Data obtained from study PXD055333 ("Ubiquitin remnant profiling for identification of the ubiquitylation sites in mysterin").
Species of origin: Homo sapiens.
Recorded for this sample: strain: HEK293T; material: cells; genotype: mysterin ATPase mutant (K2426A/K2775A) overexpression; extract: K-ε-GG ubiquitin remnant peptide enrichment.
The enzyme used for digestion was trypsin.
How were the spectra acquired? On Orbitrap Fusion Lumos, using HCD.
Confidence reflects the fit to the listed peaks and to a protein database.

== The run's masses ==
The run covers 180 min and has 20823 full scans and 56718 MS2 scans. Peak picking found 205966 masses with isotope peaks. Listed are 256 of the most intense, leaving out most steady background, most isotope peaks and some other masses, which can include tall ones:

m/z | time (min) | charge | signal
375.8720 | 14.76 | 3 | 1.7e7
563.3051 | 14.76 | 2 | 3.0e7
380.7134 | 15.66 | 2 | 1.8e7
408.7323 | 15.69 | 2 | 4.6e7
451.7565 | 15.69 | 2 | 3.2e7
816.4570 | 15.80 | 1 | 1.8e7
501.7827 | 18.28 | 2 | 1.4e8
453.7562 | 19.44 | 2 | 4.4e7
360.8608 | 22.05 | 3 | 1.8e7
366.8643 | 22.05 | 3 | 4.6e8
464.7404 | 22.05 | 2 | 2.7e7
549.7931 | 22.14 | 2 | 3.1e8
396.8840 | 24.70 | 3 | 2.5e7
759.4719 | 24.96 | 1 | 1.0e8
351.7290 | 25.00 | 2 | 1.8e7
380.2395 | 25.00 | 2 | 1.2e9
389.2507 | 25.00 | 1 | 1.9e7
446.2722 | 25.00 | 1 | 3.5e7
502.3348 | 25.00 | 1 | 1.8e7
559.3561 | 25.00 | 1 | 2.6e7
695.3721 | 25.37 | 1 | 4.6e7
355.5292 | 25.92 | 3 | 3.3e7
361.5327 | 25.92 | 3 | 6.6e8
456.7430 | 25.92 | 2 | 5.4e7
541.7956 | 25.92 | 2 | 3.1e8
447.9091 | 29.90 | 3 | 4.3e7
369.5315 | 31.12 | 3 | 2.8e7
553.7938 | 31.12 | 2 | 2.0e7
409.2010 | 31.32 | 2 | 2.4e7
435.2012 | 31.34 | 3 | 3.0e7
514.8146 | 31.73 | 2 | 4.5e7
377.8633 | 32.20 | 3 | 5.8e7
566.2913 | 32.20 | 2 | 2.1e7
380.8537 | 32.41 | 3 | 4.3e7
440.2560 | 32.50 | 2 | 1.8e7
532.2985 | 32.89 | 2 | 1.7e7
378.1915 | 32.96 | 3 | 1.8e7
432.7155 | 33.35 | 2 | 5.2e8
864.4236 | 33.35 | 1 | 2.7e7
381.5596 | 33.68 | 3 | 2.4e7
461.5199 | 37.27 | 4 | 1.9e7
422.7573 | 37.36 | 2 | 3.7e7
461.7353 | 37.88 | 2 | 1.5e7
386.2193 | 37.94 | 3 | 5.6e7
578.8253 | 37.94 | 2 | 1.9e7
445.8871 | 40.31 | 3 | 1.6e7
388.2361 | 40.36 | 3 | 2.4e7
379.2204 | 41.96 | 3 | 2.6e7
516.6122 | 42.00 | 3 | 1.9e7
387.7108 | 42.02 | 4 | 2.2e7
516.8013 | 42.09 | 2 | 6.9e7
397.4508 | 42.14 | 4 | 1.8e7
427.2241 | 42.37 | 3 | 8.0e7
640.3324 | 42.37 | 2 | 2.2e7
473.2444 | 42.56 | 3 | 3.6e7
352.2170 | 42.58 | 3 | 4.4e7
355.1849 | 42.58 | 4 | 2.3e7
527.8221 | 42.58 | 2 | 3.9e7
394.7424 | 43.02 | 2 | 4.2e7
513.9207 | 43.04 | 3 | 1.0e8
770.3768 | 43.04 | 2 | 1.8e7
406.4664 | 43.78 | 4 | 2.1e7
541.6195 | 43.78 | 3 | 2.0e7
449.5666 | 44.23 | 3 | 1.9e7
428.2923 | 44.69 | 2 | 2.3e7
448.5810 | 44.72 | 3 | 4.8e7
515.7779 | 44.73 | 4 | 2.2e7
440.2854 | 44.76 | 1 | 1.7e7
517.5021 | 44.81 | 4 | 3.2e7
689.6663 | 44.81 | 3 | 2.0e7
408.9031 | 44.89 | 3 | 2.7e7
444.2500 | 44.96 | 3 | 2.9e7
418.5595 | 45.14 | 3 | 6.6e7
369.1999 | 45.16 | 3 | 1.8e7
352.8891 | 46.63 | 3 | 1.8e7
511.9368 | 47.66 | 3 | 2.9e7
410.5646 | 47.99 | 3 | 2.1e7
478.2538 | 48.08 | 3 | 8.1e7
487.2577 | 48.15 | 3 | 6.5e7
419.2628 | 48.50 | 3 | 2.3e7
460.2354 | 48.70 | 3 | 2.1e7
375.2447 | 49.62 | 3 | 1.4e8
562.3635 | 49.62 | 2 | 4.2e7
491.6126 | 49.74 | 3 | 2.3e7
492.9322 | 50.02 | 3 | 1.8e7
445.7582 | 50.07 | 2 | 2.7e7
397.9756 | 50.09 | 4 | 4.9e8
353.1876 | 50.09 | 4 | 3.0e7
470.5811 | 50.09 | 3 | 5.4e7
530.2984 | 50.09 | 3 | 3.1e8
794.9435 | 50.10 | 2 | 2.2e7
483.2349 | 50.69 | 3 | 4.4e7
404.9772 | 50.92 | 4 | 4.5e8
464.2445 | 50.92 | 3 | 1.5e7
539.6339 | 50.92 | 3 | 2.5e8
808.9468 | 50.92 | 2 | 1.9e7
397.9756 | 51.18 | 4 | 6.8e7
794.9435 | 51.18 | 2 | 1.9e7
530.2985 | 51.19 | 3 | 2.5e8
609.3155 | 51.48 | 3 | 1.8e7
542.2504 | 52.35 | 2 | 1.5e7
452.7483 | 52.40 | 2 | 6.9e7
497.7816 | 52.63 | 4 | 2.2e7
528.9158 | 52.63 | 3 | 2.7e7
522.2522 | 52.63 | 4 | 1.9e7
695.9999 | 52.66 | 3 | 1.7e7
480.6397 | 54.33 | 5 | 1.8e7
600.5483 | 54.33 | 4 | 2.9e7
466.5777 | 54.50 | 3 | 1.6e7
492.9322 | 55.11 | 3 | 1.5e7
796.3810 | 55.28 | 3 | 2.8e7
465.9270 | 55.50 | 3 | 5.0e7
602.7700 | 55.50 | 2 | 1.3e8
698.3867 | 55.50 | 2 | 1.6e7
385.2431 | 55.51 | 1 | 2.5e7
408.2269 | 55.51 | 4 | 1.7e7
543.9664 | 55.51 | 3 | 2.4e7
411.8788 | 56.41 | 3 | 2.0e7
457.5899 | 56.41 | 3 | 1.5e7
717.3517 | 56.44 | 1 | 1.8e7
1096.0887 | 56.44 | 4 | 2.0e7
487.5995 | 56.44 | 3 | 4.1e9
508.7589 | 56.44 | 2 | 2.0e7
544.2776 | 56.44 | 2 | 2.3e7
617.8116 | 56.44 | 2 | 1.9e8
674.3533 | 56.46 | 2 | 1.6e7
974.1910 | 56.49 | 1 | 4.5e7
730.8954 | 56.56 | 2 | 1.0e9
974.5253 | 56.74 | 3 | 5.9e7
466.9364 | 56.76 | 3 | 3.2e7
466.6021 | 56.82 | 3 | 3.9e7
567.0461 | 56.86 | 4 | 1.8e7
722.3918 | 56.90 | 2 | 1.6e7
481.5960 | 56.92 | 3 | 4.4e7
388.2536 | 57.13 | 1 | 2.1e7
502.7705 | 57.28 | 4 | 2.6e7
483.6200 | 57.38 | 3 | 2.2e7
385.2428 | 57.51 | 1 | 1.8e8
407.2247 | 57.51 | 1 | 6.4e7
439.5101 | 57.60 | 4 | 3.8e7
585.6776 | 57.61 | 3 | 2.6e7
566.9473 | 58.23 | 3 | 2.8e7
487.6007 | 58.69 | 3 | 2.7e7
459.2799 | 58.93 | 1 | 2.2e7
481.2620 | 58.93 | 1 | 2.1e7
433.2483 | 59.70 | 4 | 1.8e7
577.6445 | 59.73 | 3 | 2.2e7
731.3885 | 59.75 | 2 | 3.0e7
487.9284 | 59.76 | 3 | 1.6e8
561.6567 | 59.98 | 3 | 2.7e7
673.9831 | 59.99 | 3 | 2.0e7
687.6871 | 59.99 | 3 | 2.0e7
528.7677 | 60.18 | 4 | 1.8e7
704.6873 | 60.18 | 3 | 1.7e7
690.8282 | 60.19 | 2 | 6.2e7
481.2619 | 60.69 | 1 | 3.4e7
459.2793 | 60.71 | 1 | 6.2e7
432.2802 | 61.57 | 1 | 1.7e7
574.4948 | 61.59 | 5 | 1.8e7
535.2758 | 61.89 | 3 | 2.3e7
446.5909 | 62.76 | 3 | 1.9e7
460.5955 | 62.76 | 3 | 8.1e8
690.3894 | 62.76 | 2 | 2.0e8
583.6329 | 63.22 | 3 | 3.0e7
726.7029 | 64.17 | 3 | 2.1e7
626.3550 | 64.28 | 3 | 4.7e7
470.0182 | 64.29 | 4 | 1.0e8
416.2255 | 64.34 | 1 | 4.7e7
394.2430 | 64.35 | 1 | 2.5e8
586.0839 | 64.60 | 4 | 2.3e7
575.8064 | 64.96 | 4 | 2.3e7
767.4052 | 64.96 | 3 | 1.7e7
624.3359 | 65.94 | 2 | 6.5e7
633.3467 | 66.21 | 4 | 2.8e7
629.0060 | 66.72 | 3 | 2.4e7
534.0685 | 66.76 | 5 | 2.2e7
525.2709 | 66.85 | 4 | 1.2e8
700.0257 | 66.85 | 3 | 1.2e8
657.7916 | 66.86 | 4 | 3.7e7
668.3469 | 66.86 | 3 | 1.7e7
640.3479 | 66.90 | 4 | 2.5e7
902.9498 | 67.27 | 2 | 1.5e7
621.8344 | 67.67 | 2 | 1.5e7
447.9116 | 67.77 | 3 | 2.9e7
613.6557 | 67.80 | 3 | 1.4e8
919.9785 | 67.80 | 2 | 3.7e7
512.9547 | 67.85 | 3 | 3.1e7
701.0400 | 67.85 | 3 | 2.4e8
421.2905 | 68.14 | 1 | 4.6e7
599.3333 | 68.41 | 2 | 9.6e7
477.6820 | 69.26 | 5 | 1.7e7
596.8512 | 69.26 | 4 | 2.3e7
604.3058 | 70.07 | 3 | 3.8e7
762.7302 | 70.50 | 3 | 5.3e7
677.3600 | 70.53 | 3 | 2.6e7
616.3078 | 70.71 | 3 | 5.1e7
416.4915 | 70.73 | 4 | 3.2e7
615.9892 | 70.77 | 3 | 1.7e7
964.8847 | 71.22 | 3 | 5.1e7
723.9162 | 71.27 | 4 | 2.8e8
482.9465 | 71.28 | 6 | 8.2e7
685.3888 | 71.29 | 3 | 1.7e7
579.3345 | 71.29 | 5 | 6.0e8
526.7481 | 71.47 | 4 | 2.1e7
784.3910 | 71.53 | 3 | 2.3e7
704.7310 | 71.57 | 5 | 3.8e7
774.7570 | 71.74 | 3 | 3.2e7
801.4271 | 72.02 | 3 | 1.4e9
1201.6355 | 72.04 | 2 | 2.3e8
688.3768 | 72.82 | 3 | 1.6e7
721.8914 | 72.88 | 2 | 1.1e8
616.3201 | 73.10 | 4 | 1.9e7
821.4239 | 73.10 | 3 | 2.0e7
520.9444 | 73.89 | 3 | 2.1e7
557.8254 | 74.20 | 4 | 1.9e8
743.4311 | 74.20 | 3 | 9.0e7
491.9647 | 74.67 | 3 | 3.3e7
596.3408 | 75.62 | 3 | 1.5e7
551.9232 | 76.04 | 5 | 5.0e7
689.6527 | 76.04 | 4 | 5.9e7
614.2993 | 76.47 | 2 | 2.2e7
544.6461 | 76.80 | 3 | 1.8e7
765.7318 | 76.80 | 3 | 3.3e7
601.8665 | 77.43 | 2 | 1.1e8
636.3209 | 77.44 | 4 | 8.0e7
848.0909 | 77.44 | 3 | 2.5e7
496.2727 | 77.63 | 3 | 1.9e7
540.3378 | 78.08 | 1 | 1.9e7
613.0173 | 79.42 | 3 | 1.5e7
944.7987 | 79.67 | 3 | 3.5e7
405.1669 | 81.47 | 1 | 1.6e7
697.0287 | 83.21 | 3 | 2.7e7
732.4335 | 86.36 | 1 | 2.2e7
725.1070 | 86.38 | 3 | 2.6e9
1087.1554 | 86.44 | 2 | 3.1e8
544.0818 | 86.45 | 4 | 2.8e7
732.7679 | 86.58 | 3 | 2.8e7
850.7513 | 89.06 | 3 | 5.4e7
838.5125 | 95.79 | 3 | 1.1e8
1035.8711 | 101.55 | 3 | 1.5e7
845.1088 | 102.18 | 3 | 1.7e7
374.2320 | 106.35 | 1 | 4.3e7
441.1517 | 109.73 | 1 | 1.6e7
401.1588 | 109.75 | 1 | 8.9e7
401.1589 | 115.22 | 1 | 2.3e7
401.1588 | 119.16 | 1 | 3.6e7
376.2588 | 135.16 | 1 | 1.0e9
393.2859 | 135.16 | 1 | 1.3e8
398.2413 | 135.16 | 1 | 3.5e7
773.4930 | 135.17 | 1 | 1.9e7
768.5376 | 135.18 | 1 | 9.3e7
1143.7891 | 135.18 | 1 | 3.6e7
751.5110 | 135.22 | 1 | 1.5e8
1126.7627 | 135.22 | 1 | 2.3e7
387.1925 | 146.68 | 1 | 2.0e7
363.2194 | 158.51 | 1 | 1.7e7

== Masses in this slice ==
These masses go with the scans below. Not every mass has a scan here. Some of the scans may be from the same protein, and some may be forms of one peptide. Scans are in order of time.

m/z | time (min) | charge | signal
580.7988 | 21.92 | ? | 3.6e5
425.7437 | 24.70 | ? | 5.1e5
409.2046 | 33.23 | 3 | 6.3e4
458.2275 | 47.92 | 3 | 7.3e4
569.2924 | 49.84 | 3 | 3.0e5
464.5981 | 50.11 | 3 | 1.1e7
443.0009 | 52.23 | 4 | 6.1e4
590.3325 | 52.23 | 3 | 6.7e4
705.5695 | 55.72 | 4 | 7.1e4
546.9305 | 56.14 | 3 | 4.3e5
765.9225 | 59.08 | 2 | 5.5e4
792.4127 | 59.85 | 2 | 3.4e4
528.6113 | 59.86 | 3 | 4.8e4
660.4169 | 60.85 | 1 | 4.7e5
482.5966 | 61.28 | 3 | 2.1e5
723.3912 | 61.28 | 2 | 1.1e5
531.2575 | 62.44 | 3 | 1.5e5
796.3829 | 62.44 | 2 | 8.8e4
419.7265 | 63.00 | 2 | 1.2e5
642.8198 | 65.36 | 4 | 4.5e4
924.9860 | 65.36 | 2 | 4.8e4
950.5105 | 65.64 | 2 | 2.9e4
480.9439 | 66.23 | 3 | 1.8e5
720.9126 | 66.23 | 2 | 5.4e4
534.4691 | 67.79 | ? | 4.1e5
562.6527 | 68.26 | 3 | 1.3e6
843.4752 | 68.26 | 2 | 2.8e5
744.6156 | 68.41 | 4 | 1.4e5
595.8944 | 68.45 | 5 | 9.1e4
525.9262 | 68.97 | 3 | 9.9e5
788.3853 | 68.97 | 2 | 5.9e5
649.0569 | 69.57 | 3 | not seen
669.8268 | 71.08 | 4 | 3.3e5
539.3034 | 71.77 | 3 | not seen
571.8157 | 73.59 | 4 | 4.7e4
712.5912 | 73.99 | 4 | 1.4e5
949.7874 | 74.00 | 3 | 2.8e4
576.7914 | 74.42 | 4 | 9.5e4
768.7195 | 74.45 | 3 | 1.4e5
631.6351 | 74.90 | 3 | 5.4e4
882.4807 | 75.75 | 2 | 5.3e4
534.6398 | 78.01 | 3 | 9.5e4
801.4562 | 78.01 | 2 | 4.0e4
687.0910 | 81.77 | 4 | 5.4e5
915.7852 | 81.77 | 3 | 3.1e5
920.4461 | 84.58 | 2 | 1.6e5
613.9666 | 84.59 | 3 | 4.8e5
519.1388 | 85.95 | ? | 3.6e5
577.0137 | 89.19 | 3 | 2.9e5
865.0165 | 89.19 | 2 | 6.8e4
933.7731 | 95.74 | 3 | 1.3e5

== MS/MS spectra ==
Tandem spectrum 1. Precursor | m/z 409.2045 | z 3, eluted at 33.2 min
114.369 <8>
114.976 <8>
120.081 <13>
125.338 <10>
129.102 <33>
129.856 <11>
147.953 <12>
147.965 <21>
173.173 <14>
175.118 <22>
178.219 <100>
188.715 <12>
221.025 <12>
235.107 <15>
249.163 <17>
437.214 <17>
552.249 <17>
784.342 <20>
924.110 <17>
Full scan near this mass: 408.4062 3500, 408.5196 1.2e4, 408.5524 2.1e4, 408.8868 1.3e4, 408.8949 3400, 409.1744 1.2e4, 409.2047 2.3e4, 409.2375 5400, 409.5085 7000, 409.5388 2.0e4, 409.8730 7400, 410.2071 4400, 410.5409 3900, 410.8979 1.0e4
Explained peaks: immonium F at 120.081; y_1 at 175.118; y_3 at 437.214; y_4 at 552.249; y_6 at 784.342
Putative peptide: KAK[+114.0429]MTDFDR
Estimated confidence: highly likely, 85%
Other contenders: K[+114.0429]AKMTDFDR (less likely, 10%)
From: Large ribosomal subunit protein eL14 (RPL14, P50914)

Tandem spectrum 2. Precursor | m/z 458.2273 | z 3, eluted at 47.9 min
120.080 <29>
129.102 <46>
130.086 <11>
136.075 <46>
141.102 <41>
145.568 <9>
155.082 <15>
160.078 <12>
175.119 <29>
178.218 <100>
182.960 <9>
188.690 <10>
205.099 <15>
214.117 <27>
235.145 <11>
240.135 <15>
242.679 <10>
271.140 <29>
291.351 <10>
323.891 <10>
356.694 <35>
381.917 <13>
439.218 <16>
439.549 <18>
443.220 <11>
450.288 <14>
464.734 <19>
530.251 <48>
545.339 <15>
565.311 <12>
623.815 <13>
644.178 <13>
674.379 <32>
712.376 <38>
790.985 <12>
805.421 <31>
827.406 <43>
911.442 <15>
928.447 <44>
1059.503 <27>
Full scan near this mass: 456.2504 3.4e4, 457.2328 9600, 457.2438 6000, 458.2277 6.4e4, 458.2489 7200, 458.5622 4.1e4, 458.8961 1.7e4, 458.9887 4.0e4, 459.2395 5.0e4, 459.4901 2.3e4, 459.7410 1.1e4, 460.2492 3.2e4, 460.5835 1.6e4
Explained peaks: immonium F at 120.080; y_1-H2O at 129.102; y_1-NH3 at 130.086; y_5²⁺ at 356.694; y_3 at 450.288; y_7²⁺ at 464.734; y_8²⁺ at 530.251; y_4 at 565.311; y_5 at 712.376; y_6 at 827.406; y_7-NH3 at 911.442; y_7 at 928.447; y_8 at 1059.503
Putative peptide: AK[+114.0429]MTDFDRFK
Estimated confidence: almost certain, 99%
From: Large ribosomal subunit protein eL14 (RPL14, P50914)

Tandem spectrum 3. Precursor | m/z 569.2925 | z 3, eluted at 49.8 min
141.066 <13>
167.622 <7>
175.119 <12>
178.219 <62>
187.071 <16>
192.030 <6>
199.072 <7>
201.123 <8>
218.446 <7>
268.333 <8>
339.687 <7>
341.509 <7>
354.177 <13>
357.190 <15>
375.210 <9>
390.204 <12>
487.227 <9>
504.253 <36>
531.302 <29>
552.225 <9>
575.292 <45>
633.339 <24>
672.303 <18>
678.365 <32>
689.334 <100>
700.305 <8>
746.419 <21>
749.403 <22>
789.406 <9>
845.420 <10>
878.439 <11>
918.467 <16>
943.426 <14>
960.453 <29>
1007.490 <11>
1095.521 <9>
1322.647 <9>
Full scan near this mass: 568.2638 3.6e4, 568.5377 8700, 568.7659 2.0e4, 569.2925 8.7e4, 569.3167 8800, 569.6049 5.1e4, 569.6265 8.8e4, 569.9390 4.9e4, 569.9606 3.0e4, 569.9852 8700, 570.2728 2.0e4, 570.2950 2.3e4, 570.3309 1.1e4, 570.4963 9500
Explained peaks: y_1 at 175.119; b_2 at 357.190; y_3 at 390.204; y_4-NH3 at 487.227; y_4 at 504.253; y_5 at 575.292; b_4 at 633.339; y_6-NH3 at 672.303; y_6 at 689.334; b_5 at 746.419; y_8 at 845.420; b_7 at 918.467; y_9-NH3 at 943.426; y_9 at 960.453
Putative peptide: NK[+114.0429]YLIN[+0.9840]GVNANNTR
Estimated confidence: highly likely, 90%
From: Structural maintenance of chromosomes protein 2 (SMC2, O95347)

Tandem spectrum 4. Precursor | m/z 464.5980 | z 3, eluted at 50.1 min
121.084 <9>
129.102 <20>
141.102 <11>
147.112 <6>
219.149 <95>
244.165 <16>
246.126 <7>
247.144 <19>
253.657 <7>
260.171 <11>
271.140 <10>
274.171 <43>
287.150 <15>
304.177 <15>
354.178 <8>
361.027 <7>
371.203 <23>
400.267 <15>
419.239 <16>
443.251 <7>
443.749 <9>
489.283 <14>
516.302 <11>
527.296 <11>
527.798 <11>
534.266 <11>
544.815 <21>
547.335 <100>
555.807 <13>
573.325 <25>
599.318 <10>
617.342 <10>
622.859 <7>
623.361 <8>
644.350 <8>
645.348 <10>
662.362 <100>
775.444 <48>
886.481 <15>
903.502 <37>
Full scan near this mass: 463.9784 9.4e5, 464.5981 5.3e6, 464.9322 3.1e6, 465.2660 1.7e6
Explained peaks: no assignments
Putative peptide: unassigned

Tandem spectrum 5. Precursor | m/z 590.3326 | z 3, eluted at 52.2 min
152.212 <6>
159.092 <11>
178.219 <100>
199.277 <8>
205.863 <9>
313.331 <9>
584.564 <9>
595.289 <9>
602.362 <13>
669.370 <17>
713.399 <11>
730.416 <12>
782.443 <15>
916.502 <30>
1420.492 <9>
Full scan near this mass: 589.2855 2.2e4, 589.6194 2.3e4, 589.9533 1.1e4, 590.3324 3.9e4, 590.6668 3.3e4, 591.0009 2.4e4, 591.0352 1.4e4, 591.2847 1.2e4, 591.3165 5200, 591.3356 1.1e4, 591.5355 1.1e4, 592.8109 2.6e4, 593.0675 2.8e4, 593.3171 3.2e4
Explained peaks: immonium W at 159.092; y_4 at 602.362; b_6 at 669.370; y_5-NH3 at 713.399; y_5 at 730.416; b_7 at 782.443; y_6 at 916.502
Putative peptide: KNQALNIAWQK[+114.0429]VNK
Estimated confidence: highly likely, 90%
From: Structural maintenance of chromosomes protein 2 (SMC2, O95347)

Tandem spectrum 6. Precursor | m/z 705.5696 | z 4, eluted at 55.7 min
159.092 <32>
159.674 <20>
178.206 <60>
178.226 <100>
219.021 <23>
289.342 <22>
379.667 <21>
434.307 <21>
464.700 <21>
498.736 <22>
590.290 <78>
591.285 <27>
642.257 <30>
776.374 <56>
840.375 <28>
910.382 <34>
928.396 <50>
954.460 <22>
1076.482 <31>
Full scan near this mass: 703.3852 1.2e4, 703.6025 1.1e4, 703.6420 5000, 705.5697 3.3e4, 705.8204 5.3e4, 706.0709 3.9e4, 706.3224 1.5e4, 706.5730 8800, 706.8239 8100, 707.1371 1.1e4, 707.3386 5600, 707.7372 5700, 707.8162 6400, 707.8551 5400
Explained peaks: immonium W at 159.092; b_9²⁺ at 464.700; y_5 at 590.290; b_6 at 642.257; y_6 at 776.374; y_14²⁺ at 840.375; b_9-H2O at 910.382; b_9 at 928.396; y_10 at 1076.482
Putative peptide: FNAHGDANTIVC[+57.0215]NSK[+114.0429]DGGAWGTEQR
Estimated confidence: highly likely, 90%
From: Galectin-1 (LGALS1, P09382)

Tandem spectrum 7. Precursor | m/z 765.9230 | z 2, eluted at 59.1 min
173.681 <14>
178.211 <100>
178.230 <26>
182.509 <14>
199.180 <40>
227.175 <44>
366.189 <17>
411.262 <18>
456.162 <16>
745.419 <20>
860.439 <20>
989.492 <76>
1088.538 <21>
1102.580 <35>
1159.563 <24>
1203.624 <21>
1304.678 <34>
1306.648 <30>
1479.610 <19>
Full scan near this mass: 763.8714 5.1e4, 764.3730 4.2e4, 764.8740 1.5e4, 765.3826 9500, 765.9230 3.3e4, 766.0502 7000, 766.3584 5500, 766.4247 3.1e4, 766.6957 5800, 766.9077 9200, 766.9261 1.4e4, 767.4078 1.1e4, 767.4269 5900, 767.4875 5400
Explained peaks: a_2 at 199.180; b_2 at 227.175; b_4-H2O at 411.262; y_5 at 745.419; y_6 at 860.439; y_7 at 989.492; y_8 at 1102.580; y_9 at 1203.624; y_10 at 1304.678
Putative peptide: ILTTIEDLDQK[+114.0429]K
Estimated confidence: highly likely, 85%
Other contenders: ILTTIEDLDQKK[+114.0429] (less likely, 15%)
From: Structural maintenance of chromosomes protein 2 (SMC2, O95347)

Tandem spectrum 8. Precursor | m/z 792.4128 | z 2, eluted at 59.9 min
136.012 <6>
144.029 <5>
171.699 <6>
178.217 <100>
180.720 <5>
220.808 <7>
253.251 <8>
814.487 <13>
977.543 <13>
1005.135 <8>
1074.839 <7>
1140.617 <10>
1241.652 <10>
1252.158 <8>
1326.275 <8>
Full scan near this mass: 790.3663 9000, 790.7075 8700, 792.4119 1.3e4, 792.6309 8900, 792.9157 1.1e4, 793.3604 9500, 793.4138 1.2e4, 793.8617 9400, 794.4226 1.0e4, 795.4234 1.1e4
Explained peaks: y_6 at 814.487; y_7 at 977.543; y_8 at 1140.617; y_9 at 1241.652
Putative peptide: DVQTYYGQVLK[+114.0429]R
Estimated confidence: highly likely, 90%
From: Arsenite methyltransferase (AS3MT, Q9HBK9)

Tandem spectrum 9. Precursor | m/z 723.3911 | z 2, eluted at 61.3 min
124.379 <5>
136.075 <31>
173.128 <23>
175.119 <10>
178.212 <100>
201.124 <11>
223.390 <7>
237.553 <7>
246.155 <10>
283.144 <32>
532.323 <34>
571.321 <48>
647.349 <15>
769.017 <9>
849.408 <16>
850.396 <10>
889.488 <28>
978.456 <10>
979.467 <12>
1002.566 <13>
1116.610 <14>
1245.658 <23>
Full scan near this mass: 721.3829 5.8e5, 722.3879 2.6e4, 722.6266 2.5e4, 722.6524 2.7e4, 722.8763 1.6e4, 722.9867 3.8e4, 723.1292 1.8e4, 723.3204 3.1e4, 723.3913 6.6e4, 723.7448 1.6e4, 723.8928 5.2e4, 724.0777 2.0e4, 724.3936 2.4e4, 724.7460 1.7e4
Explained peaks: a_2 at 173.128; y_1 at 175.119; b_2 at 201.124; y_4 at 532.323; y_5 at 647.349; y_6 at 889.488; y_7 at 1002.566; y_8 at 1116.610; y_9 at 1245.658
Putative peptide: TVENIK[+114.0429]DPLFR
Estimated confidence: almost certain, 99%
From: Cytoplasmic dynein 1 heavy chain 1 (DYNC1H1, Q14204)

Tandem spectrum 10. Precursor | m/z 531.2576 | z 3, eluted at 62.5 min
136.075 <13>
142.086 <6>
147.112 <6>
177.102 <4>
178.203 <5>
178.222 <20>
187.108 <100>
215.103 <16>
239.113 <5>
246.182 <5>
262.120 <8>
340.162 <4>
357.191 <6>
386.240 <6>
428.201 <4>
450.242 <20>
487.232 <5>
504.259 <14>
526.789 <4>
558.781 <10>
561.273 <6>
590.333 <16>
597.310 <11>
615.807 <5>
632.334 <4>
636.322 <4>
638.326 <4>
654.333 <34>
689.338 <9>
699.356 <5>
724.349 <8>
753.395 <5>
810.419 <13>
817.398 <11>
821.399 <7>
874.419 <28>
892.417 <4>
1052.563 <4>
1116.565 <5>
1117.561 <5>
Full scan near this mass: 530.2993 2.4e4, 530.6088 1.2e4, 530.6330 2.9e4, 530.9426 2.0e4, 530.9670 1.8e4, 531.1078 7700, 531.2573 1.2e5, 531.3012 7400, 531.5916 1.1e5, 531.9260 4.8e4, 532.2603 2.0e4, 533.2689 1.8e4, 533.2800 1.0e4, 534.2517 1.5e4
Explained peaks: immonium Y at 136.075; y_1 at 147.112; a_2 at 187.108; b_2 at 215.103; y_2 at 246.182; int FN at 262.120; int NK[+114.0429] at 357.191; y_4-CH4SO at 386.240; y_4 at 450.242; int FNK[+114.0429] at 504.259; y_9²⁺ at 558.781; y_6-CH4SO at 590.333; y_5 at 597.310; y_10²⁺ at 615.807; y_6 at 654.333; y_11²⁺ at 689.338; y_7-CH4SO at 753.395; y_8-CH4SO at 810.419; y_7 at 817.398; y_8 at 874.419; y_9-CH4SO at 1052.563; y_9 at 1116.565; y_9+i at 1117.561
Putative peptide: DVFNK[+114.0429]GYGFGM[+15.9949]VK
Estimated confidence: almost certain, 99%
From: Non-selective voltage-gated ion channel VDAC3 (VDAC3, Q9Y277)

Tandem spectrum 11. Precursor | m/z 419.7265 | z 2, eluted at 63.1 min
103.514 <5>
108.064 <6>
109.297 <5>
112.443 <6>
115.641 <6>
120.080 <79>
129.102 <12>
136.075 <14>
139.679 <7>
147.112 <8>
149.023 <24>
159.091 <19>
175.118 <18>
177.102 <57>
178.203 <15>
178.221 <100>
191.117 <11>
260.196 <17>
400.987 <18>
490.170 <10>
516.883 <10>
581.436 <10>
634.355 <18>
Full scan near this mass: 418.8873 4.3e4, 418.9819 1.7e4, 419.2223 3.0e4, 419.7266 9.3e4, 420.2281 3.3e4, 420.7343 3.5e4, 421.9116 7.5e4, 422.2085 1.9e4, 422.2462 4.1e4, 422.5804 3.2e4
Explained peaks: no assignments
Putative peptide: unassigned

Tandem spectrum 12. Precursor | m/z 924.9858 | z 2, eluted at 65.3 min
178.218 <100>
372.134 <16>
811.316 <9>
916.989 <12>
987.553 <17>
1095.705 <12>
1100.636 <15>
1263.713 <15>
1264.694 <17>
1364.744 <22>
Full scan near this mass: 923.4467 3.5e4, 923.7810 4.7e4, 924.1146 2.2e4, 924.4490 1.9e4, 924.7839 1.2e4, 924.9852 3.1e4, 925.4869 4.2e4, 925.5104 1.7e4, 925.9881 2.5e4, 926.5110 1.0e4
Explained peaks: b_3 at 372.134; y_8 at 987.553; y_9 at 1100.636; y_11 at 1364.744
Putative peptide: C[+57.0215]PNLTYLNLSGNK[+114.0429]IK
Estimated confidence: highly likely, 85%
Other contenders: C[+57.0215]PNLTYLNLSGNKIK[+114.0429] (less likely, 5%)
From: Acidic leucine-rich nuclear phosphoprotein 32 family member E (ANP32E, Q9BTT0)

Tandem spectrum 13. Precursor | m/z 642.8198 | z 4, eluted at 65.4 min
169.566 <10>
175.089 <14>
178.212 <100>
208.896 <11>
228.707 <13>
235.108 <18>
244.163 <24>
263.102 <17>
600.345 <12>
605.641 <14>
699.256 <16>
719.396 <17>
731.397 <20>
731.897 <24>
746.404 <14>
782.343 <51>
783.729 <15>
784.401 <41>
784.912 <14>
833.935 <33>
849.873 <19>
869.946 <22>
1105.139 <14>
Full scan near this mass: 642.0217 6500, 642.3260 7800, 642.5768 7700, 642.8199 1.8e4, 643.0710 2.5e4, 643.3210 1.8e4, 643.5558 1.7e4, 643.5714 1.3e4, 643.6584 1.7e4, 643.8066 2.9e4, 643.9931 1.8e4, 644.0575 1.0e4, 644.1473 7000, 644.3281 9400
Explained peaks: a_2 at 175.089; y_2 at 244.163; y_9²⁺ at 600.345; y_11²⁺ at 731.397; y_11²⁺+i at 731.897; y_13²⁺ at 869.946
Putative peptide: AMQEQLENYDFTK[+114.0429]FHSLKPK
Estimated confidence: less likely, 30%
Other contenders: AMQEQLENYDFTKFHSLK[+114.0429]PK (less likely, 25%)
From: EH domain-containing protein 4 (EHD4, Q9H223), if the peptide is right

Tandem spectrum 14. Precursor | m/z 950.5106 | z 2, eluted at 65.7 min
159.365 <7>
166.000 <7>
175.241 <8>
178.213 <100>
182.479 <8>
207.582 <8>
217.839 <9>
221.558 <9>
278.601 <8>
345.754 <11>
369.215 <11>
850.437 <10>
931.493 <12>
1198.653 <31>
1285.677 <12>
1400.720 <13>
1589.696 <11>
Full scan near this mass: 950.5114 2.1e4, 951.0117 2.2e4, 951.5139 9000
Explained peaks: b_4-H2O at 369.215; y_15²⁺ at 850.437; y_7 at 931.493; y_10 at 1198.653; y_11 at 1285.677; y_12 at 1400.720
Putative peptide: SISVIDSPGILSGEK[+114.0429]QR
Estimated confidence: highly likely, 90%
From: EH domain-containing protein 4 (EHD4, Q9H223)

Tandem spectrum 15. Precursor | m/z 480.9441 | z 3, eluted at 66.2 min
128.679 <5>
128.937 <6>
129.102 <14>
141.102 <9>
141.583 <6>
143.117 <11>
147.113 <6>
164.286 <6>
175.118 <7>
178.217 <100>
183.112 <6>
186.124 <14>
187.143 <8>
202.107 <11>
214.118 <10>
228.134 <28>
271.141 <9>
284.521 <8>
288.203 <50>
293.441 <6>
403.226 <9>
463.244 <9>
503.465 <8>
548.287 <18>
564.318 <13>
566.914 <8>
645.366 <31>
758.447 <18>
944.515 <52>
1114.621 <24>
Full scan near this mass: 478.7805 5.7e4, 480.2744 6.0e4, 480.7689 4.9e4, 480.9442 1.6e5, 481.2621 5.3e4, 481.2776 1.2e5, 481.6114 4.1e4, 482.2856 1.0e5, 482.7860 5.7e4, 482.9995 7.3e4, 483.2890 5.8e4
Explained peaks: y_1 at 175.118; int NV-CO at 186.124; int NV at 214.118; b_2 at 228.134; int NVG at 271.141; y_2 at 288.203; y_3 at 403.226; y_4 at 645.366; y_5 at 758.447; y_7 at 944.515; y_9 at 1114.621
Putative peptide: INVGIGEIK[+114.0429]DIR
Estimated confidence: almost certain, 99%
From: Protein wntless homolog (WLS, Q5T9L3)

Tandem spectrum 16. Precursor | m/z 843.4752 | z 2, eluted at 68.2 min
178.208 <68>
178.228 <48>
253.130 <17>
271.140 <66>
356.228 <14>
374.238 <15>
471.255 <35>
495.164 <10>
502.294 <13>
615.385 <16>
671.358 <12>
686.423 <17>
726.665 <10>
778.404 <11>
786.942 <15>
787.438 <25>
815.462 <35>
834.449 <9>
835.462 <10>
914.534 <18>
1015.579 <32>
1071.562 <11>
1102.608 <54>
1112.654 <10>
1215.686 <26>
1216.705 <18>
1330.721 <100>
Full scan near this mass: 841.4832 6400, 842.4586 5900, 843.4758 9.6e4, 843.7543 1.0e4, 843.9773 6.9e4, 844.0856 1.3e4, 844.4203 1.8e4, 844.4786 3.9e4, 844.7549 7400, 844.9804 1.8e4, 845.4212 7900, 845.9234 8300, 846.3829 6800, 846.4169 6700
Explained peaks: b_2 at 356.228; y_3 at 374.238; b_3 at 471.255; y_4 at 502.294; y_5 at 615.385; y_6 at 686.423; y_13²⁺ at 786.942; y_13²⁺+i at 787.438; y_7 at 815.462; y_8 at 914.534; y_9 at 1015.579; b_9 at 1071.562; y_10 at 1102.608; y_11 at 1215.686; y_12 at 1330.721
Putative peptide: IK[+114.0429]DLSTVEALQNLK
Estimated confidence: almost certain, 99%
From: Acidic leucine-rich nuclear phosphoprotein 32 family member E (ANP32E, Q9BTT0)

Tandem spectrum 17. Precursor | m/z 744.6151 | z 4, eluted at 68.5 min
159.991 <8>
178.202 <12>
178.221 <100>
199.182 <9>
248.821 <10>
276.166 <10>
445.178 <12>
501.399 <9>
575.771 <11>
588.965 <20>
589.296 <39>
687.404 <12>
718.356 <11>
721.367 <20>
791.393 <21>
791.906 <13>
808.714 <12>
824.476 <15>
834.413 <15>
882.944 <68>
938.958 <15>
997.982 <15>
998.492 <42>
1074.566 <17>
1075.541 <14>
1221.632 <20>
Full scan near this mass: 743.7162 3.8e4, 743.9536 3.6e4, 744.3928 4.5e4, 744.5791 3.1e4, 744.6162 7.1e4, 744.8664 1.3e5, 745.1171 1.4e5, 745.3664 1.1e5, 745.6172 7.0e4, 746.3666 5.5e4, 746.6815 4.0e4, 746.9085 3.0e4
Explained peaks: b_2 at 276.166; y_14³⁺ at 588.965; y_14³⁺+i at 589.296; y_5 at 687.404; b_6 at 721.367; y_6 at 824.476; y_13²⁺ at 834.413; y_14²⁺ at 882.944; y_15-NH3²⁺ at 938.958; y_16²⁺ at 997.982; y_8 at 1074.566; y_9 at 1221.632
Putative peptide: FKPAYNPYTEPSMEVFSYHQGLK[+114.0429]K
Estimated confidence: highly likely, 90%
From: Phenylalanine--tRNA ligase alpha subunit (FARSA, Q9Y285)

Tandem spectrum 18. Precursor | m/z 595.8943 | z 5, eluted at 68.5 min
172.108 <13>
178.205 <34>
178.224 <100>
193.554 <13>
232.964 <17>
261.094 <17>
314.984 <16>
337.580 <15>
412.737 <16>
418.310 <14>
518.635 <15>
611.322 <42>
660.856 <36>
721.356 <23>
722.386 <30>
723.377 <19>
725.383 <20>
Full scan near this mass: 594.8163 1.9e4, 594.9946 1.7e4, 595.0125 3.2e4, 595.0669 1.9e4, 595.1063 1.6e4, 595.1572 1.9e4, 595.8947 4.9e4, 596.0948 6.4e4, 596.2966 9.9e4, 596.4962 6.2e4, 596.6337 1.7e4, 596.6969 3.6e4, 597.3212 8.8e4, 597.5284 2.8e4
Explained peaks: y_6²⁺ at 412.737; y_9²⁺ at 611.322; y_10²⁺ at 660.856; b_6 at 721.356; y_11²⁺ at 725.383
Putative peptide: FKPAYNPYTEPSMEVFSYHQGLKK[+114.0429]
Estimated confidence: about even, 45%
Other contenders: FKPAYNPYTEPSMEVFSYHQGLK[+114.0429]K (less likely, 15%)
From: Phenylalanine--tRNA ligase alpha subunit (FARSA, Q9Y285), if the peptide is right

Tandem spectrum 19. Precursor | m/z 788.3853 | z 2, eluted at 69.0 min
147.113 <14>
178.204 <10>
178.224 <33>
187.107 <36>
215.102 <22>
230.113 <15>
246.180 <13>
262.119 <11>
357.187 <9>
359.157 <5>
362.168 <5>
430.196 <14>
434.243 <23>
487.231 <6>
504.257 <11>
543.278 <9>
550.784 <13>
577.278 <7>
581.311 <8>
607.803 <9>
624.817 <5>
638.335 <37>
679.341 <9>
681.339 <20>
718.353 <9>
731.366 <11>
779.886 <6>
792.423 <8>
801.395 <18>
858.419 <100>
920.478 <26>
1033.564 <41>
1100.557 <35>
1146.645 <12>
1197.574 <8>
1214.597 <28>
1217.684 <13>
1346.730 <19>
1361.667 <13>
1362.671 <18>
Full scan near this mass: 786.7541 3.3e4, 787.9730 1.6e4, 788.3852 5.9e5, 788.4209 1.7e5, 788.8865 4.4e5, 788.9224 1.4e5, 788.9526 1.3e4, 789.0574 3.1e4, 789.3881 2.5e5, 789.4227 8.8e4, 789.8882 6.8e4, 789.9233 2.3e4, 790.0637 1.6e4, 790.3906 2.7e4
Against scan 10, the neutral mass is about 15.99 Da lighter. Shared peaks include scan 10's b_2, y_1 and y_2. Shifted by that mass: that scan's y_4 to 434.243, y_5 to 581.311, y_6 to 638.335, y_7 to 801.395, y_8 to 858.419.
Explained peaks: y_1 at 147.113; a_2 at 187.107; b_2 at 215.102; y_2 at 246.180; int FN at 262.119; int NK[+114.0429] at 357.187; b_3 at 362.168; y_4 at 434.243; int FNK[+114.0429] at 504.257; y_9²⁺ at 550.784; y_5 at 581.311; y_10²⁺ at 607.803; y_6 at 638.335; y_11²⁺ at 681.339; b_5 at 718.353; y_7 at 801.395; y_8 at 858.419; y_9 at 1100.557; y_10-NH3 at 1197.574; y_10 at 1214.597; y_11 at 1361.667; y_11+i at 1362.671
Putative peptide: DVFNK[+114.0429]GYGFGMVK
Estimated confidence: almost certain, 99%
From: Non-selective voltage-gated ion channel VDAC3 (VDAC3, Q9Y277)

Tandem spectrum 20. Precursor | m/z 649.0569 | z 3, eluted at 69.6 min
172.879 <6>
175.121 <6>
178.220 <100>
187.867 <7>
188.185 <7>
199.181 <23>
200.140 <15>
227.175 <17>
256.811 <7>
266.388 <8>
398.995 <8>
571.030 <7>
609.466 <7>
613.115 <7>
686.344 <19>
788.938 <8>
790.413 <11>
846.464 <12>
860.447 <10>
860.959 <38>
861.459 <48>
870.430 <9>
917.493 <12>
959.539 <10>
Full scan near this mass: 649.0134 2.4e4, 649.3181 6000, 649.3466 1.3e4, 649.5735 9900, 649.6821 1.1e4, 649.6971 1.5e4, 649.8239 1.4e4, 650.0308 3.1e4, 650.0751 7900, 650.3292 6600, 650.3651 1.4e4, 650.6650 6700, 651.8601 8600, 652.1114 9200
Explained peaks: no assignments
Putative peptide: not identified

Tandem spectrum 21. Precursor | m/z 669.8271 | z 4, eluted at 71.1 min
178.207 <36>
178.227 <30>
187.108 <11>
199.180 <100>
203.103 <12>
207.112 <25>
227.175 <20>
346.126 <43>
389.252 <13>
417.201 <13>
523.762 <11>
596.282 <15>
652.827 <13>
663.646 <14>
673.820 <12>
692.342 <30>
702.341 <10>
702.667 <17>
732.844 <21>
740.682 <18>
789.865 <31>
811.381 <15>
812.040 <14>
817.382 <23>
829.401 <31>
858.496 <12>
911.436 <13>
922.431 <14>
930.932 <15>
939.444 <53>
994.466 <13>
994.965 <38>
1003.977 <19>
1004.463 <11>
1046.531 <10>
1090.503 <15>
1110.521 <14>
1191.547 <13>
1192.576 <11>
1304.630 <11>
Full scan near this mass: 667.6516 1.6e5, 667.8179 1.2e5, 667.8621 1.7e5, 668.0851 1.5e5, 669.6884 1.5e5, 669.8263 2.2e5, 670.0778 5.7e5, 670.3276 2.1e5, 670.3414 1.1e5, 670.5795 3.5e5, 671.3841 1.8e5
Explained peaks: a_2 at 199.180; b_2 at 227.175; int TED at 346.126; y_3 at 389.252; y_10²⁺ at 596.282; y_11²⁺ at 652.827; y_6 at 692.342; y_17³⁺ at 702.341; y_12²⁺ at 732.844; y_18³⁺ at 740.682; y_13²⁺ at 789.865; y_7-H2O at 811.381; y_20³⁺ at 817.382; y_7 at 829.401; y_15-NH3²⁺ at 930.932; y_15²⁺ at 939.444; y_16-H2O²⁺ at 994.466; y_16-NH3²⁺ at 994.965; y_9 at 1090.503; y_18²⁺ at 1110.521; y_10 at 1191.547; y_11 at 1304.630
Putative peptide: LITEDVQGK[+114.0429]NC[+57.0215]LTNFHGMDLTR
Estimated confidence: almost certain, 99%
From: Small ribosomal subunit protein eS1 (RPS3A, P61247)

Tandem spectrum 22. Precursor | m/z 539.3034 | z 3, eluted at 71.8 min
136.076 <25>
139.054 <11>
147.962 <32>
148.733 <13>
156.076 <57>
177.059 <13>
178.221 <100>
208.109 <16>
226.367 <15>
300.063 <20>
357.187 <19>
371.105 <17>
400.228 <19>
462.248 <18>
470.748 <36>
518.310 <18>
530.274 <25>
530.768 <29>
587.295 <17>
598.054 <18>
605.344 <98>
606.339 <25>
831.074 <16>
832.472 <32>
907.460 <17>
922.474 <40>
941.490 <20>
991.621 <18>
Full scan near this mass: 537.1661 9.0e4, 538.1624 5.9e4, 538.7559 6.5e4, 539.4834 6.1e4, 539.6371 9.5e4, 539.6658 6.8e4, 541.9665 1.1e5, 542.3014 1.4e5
Explained peaks: b_2 at 357.187; y_4 at 518.310; y_5 at 605.344; y_7 at 832.472
Putative peptide: NK[+114.0429]VSLQNLSMVLR
Estimated confidence: highly likely, 90%
From: Tetratricopeptide repeat protein 5 (TTC5, Q8N0Z6)

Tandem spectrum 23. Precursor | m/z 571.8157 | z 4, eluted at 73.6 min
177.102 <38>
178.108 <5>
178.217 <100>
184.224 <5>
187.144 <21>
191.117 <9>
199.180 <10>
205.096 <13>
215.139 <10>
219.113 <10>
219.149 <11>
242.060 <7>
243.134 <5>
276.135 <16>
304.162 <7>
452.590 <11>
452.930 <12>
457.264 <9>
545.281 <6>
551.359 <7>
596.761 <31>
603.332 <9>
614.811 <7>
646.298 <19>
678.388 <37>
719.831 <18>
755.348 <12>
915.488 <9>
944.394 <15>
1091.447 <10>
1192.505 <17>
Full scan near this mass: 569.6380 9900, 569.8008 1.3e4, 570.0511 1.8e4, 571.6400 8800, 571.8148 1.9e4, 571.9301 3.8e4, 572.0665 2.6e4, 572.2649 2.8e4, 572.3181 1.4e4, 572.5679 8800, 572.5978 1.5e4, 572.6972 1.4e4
Explained peaks: a_2 at 187.144; b_2 at 215.139; y_2 at 304.162; y_10³⁺ at 452.590; b_4 at 457.264; y_10²⁺ at 678.388
Putative peptide: TILEEEITPTIQKLK[+114.0429]EER
Estimated confidence: less likely, 35%
Other contenders: TILEEEITPTIQK[+114.0429]LKEER (less likely, 25%)
From: Structural maintenance of chromosomes protein 2 (SMC2, O95347), if the peptide is right

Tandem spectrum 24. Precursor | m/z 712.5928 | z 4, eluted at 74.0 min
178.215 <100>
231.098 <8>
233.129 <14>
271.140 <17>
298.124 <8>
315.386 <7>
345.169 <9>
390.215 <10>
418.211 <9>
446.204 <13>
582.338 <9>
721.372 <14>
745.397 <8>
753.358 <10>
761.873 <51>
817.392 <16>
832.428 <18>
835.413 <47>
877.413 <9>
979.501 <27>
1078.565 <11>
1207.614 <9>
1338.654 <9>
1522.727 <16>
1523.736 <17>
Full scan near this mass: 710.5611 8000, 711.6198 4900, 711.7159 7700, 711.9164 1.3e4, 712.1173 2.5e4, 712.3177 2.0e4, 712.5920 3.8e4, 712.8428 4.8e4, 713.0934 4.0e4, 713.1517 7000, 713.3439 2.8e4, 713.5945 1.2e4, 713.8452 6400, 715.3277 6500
Explained peaks: int TE at 231.098; b_4-NH3²⁺ at 271.140; b_2 at 390.215; b_6²⁺ at 418.211; int PAYN at 446.204; y_5 at 582.338; b_5 at 721.372; y_6 at 745.397; y_13-NH3²⁺ at 753.358; y_13²⁺ at 761.873; b_6-H2O at 817.392; y_7 at 832.428; b_6 at 835.413; y_8 at 979.501; y_9 at 1078.565; y_10 at 1207.614; y_11 at 1338.654; y_13 at 1522.727; y_13+i at 1523.736
Putative peptide: FK[+114.0429]PAYNPYTEPSMEVFSYHQGLK
Estimated confidence: almost certain, 99%
From: Phenylalanine--tRNA ligase alpha subunit (FARSA, Q9Y285)

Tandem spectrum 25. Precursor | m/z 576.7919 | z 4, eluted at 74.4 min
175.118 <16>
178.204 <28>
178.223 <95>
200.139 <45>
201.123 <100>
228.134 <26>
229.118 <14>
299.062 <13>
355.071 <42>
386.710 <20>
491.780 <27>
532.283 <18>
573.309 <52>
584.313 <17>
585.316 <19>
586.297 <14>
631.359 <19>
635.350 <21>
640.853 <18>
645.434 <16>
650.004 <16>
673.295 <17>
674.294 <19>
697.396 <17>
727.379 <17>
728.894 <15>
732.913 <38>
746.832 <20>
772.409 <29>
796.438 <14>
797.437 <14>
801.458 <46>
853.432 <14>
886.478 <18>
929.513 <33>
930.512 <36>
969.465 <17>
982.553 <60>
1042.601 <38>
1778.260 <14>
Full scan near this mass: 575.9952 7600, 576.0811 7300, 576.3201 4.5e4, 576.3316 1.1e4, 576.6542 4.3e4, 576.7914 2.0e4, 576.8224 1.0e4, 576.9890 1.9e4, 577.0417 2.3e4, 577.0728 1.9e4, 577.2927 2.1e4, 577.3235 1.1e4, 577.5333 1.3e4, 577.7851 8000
Explained peaks: y_1 at 175.118; a_2 at 201.123; b_2 at 229.118; y_6²⁺ at 386.710; y_8²⁺ at 491.780; y_9²⁺ at 573.309; y_5 at 635.350; y_12-NH3²⁺ at 728.894; y_6 at 772.409; y_8 at 982.553
Putative peptide: DIEK[+114.0429]AC[+57.0215]QSIYPLHDVFVR
Estimated confidence: highly likely, 90%
From: Small ribosomal subunit protein eS1 (RPS3A, P61247)

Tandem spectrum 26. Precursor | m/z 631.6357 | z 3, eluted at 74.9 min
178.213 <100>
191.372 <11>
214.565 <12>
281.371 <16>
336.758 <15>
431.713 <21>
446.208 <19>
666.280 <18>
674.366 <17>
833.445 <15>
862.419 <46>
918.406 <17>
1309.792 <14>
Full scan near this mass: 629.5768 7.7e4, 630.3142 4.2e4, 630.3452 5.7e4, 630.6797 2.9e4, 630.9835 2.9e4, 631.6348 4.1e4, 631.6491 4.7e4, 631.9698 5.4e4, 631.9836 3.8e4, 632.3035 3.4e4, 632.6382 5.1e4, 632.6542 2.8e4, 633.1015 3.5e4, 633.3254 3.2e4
Explained peaks: y_7²⁺ at 431.713; y_7 at 862.419; b_6 at 918.406
Putative peptide: YK[+114.0429]YGYEIPVDMLC[+57.0215]K
Estimated confidence: about even, 60%
From: Proteasome subunit alpha type-6 (PSMA6, P60900), if the peptide is right

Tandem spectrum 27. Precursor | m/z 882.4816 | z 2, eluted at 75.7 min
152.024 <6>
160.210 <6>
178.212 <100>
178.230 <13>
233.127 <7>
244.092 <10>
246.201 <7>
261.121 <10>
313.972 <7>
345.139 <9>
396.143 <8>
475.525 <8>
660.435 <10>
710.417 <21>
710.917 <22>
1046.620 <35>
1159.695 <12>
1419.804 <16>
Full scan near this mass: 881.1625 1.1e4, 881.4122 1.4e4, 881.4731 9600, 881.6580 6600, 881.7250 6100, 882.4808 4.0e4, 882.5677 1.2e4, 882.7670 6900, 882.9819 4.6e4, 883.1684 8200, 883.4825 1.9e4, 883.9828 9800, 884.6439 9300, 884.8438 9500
Explained peaks: b_3 at 244.092; b_4 at 345.139; y_6 at 660.435; y_12²⁺ at 710.417; y_12²⁺+i at 710.917; y_9 at 1046.620; y_10 at 1159.695; y_12 at 1419.804
Putative peptide: [+42.0106]-SGGTPYIGSK[+114.0429]ISLISK
Estimated confidence: highly likely, 90%
From: Protein LSM14 homolog A (LSM14A, Q8ND56)

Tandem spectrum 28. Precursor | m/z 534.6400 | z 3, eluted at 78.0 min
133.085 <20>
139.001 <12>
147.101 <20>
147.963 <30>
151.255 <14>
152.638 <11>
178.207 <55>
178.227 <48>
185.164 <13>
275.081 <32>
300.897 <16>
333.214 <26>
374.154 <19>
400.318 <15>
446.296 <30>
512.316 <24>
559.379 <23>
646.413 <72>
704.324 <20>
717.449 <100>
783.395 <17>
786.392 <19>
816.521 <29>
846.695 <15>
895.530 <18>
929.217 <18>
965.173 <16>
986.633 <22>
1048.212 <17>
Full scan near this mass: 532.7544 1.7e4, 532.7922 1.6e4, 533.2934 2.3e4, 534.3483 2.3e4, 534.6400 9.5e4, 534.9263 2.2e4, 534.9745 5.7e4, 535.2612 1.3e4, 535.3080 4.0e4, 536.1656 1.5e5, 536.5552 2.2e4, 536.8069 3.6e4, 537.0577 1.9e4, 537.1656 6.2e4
Explained peaks: b_2 at 275.081; y_3 at 333.214; b_3 at 374.154; y_4 at 446.296; int VK[+114.0429]GL at 512.316; y_5 at 559.379; y_6 at 646.413; y_7 at 717.449; b_6 at 786.392; y_8 at 816.521; y_10 at 986.633
Putative peptide: NC[+57.0215]VK[+114.0429]GLVASLISVK
Estimated confidence: almost certain, 99%
From: Structural maintenance of chromosomes protein 2 (SMC2, O95347)

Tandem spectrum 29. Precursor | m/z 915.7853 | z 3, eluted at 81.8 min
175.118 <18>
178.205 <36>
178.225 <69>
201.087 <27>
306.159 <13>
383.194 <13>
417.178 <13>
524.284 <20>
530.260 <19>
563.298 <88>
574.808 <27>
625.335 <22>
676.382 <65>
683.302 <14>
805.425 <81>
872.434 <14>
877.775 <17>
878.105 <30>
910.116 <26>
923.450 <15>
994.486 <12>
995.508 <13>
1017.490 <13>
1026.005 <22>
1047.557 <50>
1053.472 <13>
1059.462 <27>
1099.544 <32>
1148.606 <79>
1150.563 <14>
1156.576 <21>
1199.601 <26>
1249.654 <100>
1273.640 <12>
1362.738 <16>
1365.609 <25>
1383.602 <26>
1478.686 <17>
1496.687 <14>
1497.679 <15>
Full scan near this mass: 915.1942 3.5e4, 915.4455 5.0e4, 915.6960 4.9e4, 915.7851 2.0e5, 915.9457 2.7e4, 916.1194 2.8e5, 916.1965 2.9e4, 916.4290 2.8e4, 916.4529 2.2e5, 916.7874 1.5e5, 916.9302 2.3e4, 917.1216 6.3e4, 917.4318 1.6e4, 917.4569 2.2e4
Explained peaks: y_1 at 175.118; b_2 at 201.087; y_2 at 306.159; b_4-H2O at 417.178; y_8²⁺ at 524.284; b_5-H2O at 530.260; y_5 at 563.298; y_9²⁺ at 574.808; y_10²⁺ at 625.335; y_6 at 676.382; b_13-H2O²⁺ at 683.302; y_7 at 805.425; prec-NH3³⁺ at 910.116; y_18-NH3²⁺ at 1017.490; y_18²⁺ at 1026.005; y_8 at 1047.557; y_19²⁺ at 1099.544; y_9 at 1148.606; y_21²⁺ at 1199.601; y_10 at 1249.654; y_11 at 1362.738; b_13 at 1383.602; b_14-H2O at 1478.686; b_14 at 1496.687; b_14+i at 1497.679
Putative peptide: EAFSLFDKDGDGTITTK[+114.0429]ELGTVMR
Estimated confidence: almost certain, 99%
From: Calmodulin-1 (CALM1, P0DP23)

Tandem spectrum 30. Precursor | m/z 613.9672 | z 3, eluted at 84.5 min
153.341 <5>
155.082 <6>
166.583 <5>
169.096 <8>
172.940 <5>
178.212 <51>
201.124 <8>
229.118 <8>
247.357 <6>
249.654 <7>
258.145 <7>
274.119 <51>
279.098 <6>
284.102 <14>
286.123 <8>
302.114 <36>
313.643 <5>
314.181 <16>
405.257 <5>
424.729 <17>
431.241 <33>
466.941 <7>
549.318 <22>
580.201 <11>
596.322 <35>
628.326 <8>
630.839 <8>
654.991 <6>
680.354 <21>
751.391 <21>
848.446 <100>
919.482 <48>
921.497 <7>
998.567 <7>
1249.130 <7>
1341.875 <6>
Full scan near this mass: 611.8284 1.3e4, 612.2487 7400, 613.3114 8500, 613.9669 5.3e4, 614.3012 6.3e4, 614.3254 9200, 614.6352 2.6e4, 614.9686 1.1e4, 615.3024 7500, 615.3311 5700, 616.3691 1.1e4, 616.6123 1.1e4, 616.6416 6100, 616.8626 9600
Explained peaks: int AP at 169.096; a_2 at 274.119; int YD at 279.098; b_2-H2O at 284.102; b_2 at 302.114; int K[+114.0429]A at 314.181; y_7²⁺ at 424.729; y_4 at 549.318; b_4 at 580.201; y_5 at 680.354; y_6 at 751.391; y_7 at 848.446; y_8 at 919.482
Putative peptide: DWYDVK[+114.0429]APAMFNIR
Estimated confidence: almost certain, 99%
From: Small ribosomal subunit protein eS1 (RPS3A, P61247)

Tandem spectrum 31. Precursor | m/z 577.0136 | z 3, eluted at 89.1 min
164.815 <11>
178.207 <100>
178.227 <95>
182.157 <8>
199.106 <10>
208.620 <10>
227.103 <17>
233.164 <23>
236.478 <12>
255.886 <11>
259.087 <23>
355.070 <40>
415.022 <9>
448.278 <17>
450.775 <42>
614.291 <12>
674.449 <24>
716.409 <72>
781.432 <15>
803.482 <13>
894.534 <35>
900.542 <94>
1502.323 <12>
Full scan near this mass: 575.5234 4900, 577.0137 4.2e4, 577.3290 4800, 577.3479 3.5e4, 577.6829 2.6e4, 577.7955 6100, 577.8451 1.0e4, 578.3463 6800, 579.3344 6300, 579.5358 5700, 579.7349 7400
Explained peaks: y_4 at 448.278; y_8²⁺ at 450.775; y_6 at 674.449; b_5 at 716.409; y_7 at 803.482; y_8 at 900.542
Putative peptide: LK[+114.0429]VNFLPEIITLSK
Estimated confidence: highly likely, 90%
From: Cytoplasmic dynein 1 heavy chain 1 (DYNC1H1, Q14204)

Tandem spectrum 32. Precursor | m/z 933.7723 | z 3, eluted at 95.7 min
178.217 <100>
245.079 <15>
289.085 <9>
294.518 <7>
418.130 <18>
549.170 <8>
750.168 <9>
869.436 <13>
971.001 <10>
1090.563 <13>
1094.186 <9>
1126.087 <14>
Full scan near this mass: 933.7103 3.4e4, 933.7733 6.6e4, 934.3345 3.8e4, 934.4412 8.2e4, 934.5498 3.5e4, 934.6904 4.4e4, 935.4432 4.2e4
Explained peaks: b_2 at 289.085; b_3 at 418.130; b_4 at 549.170; y_18²⁺ at 1090.563; y_19²⁺ at 1126.087
Putative peptide: [+42.0106]-MDEMATTQISKDELDELK[+114.0429]EAFAK
Estimated confidence: less likely, 30%
Other contenders: [+42.0106]-MDEMATTQISK[+114.0429]DELDELKEAFAK (less likely, 25%)
From: Plastin-3 (PLS3, P13797), if the peptide is right

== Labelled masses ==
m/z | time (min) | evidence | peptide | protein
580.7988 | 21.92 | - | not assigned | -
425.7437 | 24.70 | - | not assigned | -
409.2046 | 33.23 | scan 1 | KAK[+114.0429]MTDFDR (site uncertain) | RPL14
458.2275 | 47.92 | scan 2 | AK[+114.0429]MTDFDRFK | RPL14
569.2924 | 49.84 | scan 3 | NK[+114.0429]YLIN[+0.9840]GVNANNTR | SMC2
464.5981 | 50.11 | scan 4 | not assigned | -
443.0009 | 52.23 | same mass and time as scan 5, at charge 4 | KNQALNIAWQK[+114.0429]VNK | SMC2
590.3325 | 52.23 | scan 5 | KNQALNIAWQK[+114.0429]VNK | SMC2
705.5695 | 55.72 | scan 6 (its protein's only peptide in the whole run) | FNAHGDANTIVC[+57.0215]NSK[+114.0429]DGGAWGTEQR | LGALS1 (rests on one peptide)
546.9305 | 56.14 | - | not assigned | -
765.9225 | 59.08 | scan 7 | ILTTIEDLDQK[+114.0429]K (site uncertain) | SMC2
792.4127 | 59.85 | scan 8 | DVQTYYGQVLK[+114.0429]R | AS3MT
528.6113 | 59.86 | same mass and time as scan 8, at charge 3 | DVQTYYGQVLK[+114.0429]R | AS3MT
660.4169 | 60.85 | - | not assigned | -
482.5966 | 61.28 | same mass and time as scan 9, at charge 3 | TVENIK[+114.0429]DPLFR | DYNC1H1
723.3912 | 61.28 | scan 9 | TVENIK[+114.0429]DPLFR | DYNC1H1
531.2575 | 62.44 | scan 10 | DVFNK[+114.0429]GYGFGM[+15.9949]VK | VDAC3
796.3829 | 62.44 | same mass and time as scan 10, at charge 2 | DVFNK[+114.0429]GYGFGM[+15.9949]VK | VDAC3
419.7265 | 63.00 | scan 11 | not assigned | -
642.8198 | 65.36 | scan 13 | AMQEQLENYDFTK[+114.0429]FHSLKPK (only a guess) | EHD4, if the peptide is right
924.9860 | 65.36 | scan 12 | C[+57.0215]PNLTYLNLSGNK[+114.0429]IK (site uncertain) | ANP32E
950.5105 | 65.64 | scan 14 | SISVIDSPGILSGEK[+114.0429]QR | EHD4
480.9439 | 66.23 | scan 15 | INVGIGEIK[+114.0429]DIR | WLS
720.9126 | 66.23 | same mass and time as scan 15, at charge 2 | INVGIGEIK[+114.0429]DIR | WLS
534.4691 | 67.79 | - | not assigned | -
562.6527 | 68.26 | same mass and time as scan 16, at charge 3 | IK[+114.0429]DLSTVEALQNLK | ANP32E
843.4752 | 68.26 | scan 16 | IK[+114.0429]DLSTVEALQNLK | ANP32E
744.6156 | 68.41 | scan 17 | FKPAYNPYTEPSMEVFSYHQGLK[+114.0429]K | FARSA
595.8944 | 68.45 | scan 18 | FKPAYNPYTEPSMEVFSYHQGLKK[+114.0429] (only a guess) | FARSA, if the peptide is right
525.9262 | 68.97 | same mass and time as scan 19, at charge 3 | DVFNK[+114.0429]GYGFGMVK | VDAC3
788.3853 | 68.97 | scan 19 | DVFNK[+114.0429]GYGFGMVK | VDAC3
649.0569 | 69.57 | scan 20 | not assigned | -
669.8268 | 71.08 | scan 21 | LITEDVQGK[+114.0429]NC[+57.0215]LTNFHGMDLTR | RPS3A
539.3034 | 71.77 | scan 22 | NK[+114.0429]VSLQNLSMVLR | TTC5
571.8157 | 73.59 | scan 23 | TILEEEITPTIQKLK[+114.0429]EER (only a guess) | SMC2, if the peptide is right
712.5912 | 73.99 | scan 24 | FK[+114.0429]PAYNPYTEPSMEVFSYHQGLK | FARSA
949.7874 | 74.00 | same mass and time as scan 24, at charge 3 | FK[+114.0429]PAYNPYTEPSMEVFSYHQGLK | FARSA
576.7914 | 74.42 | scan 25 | DIEK[+114.0429]AC[+57.0215]QSIYPLHDVFVR | RPS3A
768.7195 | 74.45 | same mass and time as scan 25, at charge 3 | DIEK[+114.0429]AC[+57.0215]QSIYPLHDVFVR | RPS3A
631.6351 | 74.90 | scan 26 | YK[+114.0429]YGYEIPVDMLC[+57.0215]K (uncertain) | PSMA6, if the peptide is right
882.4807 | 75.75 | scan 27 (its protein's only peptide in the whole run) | [+42.0106]-SGGTPYIGSK[+114.0429]ISLISK | LSM14A (rests on one peptide)
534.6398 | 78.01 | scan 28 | NC[+57.0215]VK[+114.0429]GLVASLISVK | SMC2
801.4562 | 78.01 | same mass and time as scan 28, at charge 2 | NC[+57.0215]VK[+114.0429]GLVASLISVK | SMC2
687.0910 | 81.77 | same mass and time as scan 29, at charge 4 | EAFSLFDKDGDGTITTK[+114.0429]ELGTVMR | CALM1
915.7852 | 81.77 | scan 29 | EAFSLFDKDGDGTITTK[+114.0429]ELGTVMR | CALM1
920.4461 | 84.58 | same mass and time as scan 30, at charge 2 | DWYDVK[+114.0429]APAMFNIR | RPS3A
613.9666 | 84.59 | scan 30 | DWYDVK[+114.0429]APAMFNIR | RPS3A
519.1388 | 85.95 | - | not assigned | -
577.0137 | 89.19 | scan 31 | LK[+114.0429]VNFLPEIITLSK | DYNC1H1
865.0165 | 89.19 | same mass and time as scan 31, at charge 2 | LK[+114.0429]VNFLPEIITLSK | DYNC1H1
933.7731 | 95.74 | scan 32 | [+42.0106]-MDEMATTQISKDELDELK[+114.0429]EAFAK (only a guess) | PLS3, if the peptide is right

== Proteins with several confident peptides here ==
- Scans 1 and 2: 2 peptides of Large ribosomal subunit protein eL14 (RPL14, P50914). These scans cover residues 101-111 of its 215 residues.
- Scans 3, 5, 7 and 28: 4 peptides of Structural maintenance of chromosomes protein 2 (SMC2, O95347). These scans cover residues 113-126, 520-533 and 1015-1039 of its 1197 residues. Scan 23 may belong here too.
- Scans 9 and 31: 2 peptides of Cytoplasmic dynein 1 heavy chain 1 (DYNC1H1, Q14204). These scans cover residues 735-748 and 4401-4411 of its 4646 residues.
- Scans 12 and 16: 2 peptides of Acidic leucine-rich nuclear phosphoprotein 32 family member E (ANP32E, Q9BTT0). These scans cover residues 87-113 of its 268 residues.
- Scans 17 and 24: 2 peptides of Phenylalanine--tRNA ligase alpha subunit (FARSA, Q9Y285). These scans cover residues 405-428 of its 508 residues. Scan 18 may belong here too.
- Scans 21, 25 and 30: 3 peptides of Small ribosomal subunit protein eS1 (RPS3A, P61247). These scans cover residues 29-42, 86-107 and 196-213 of its 264 residues.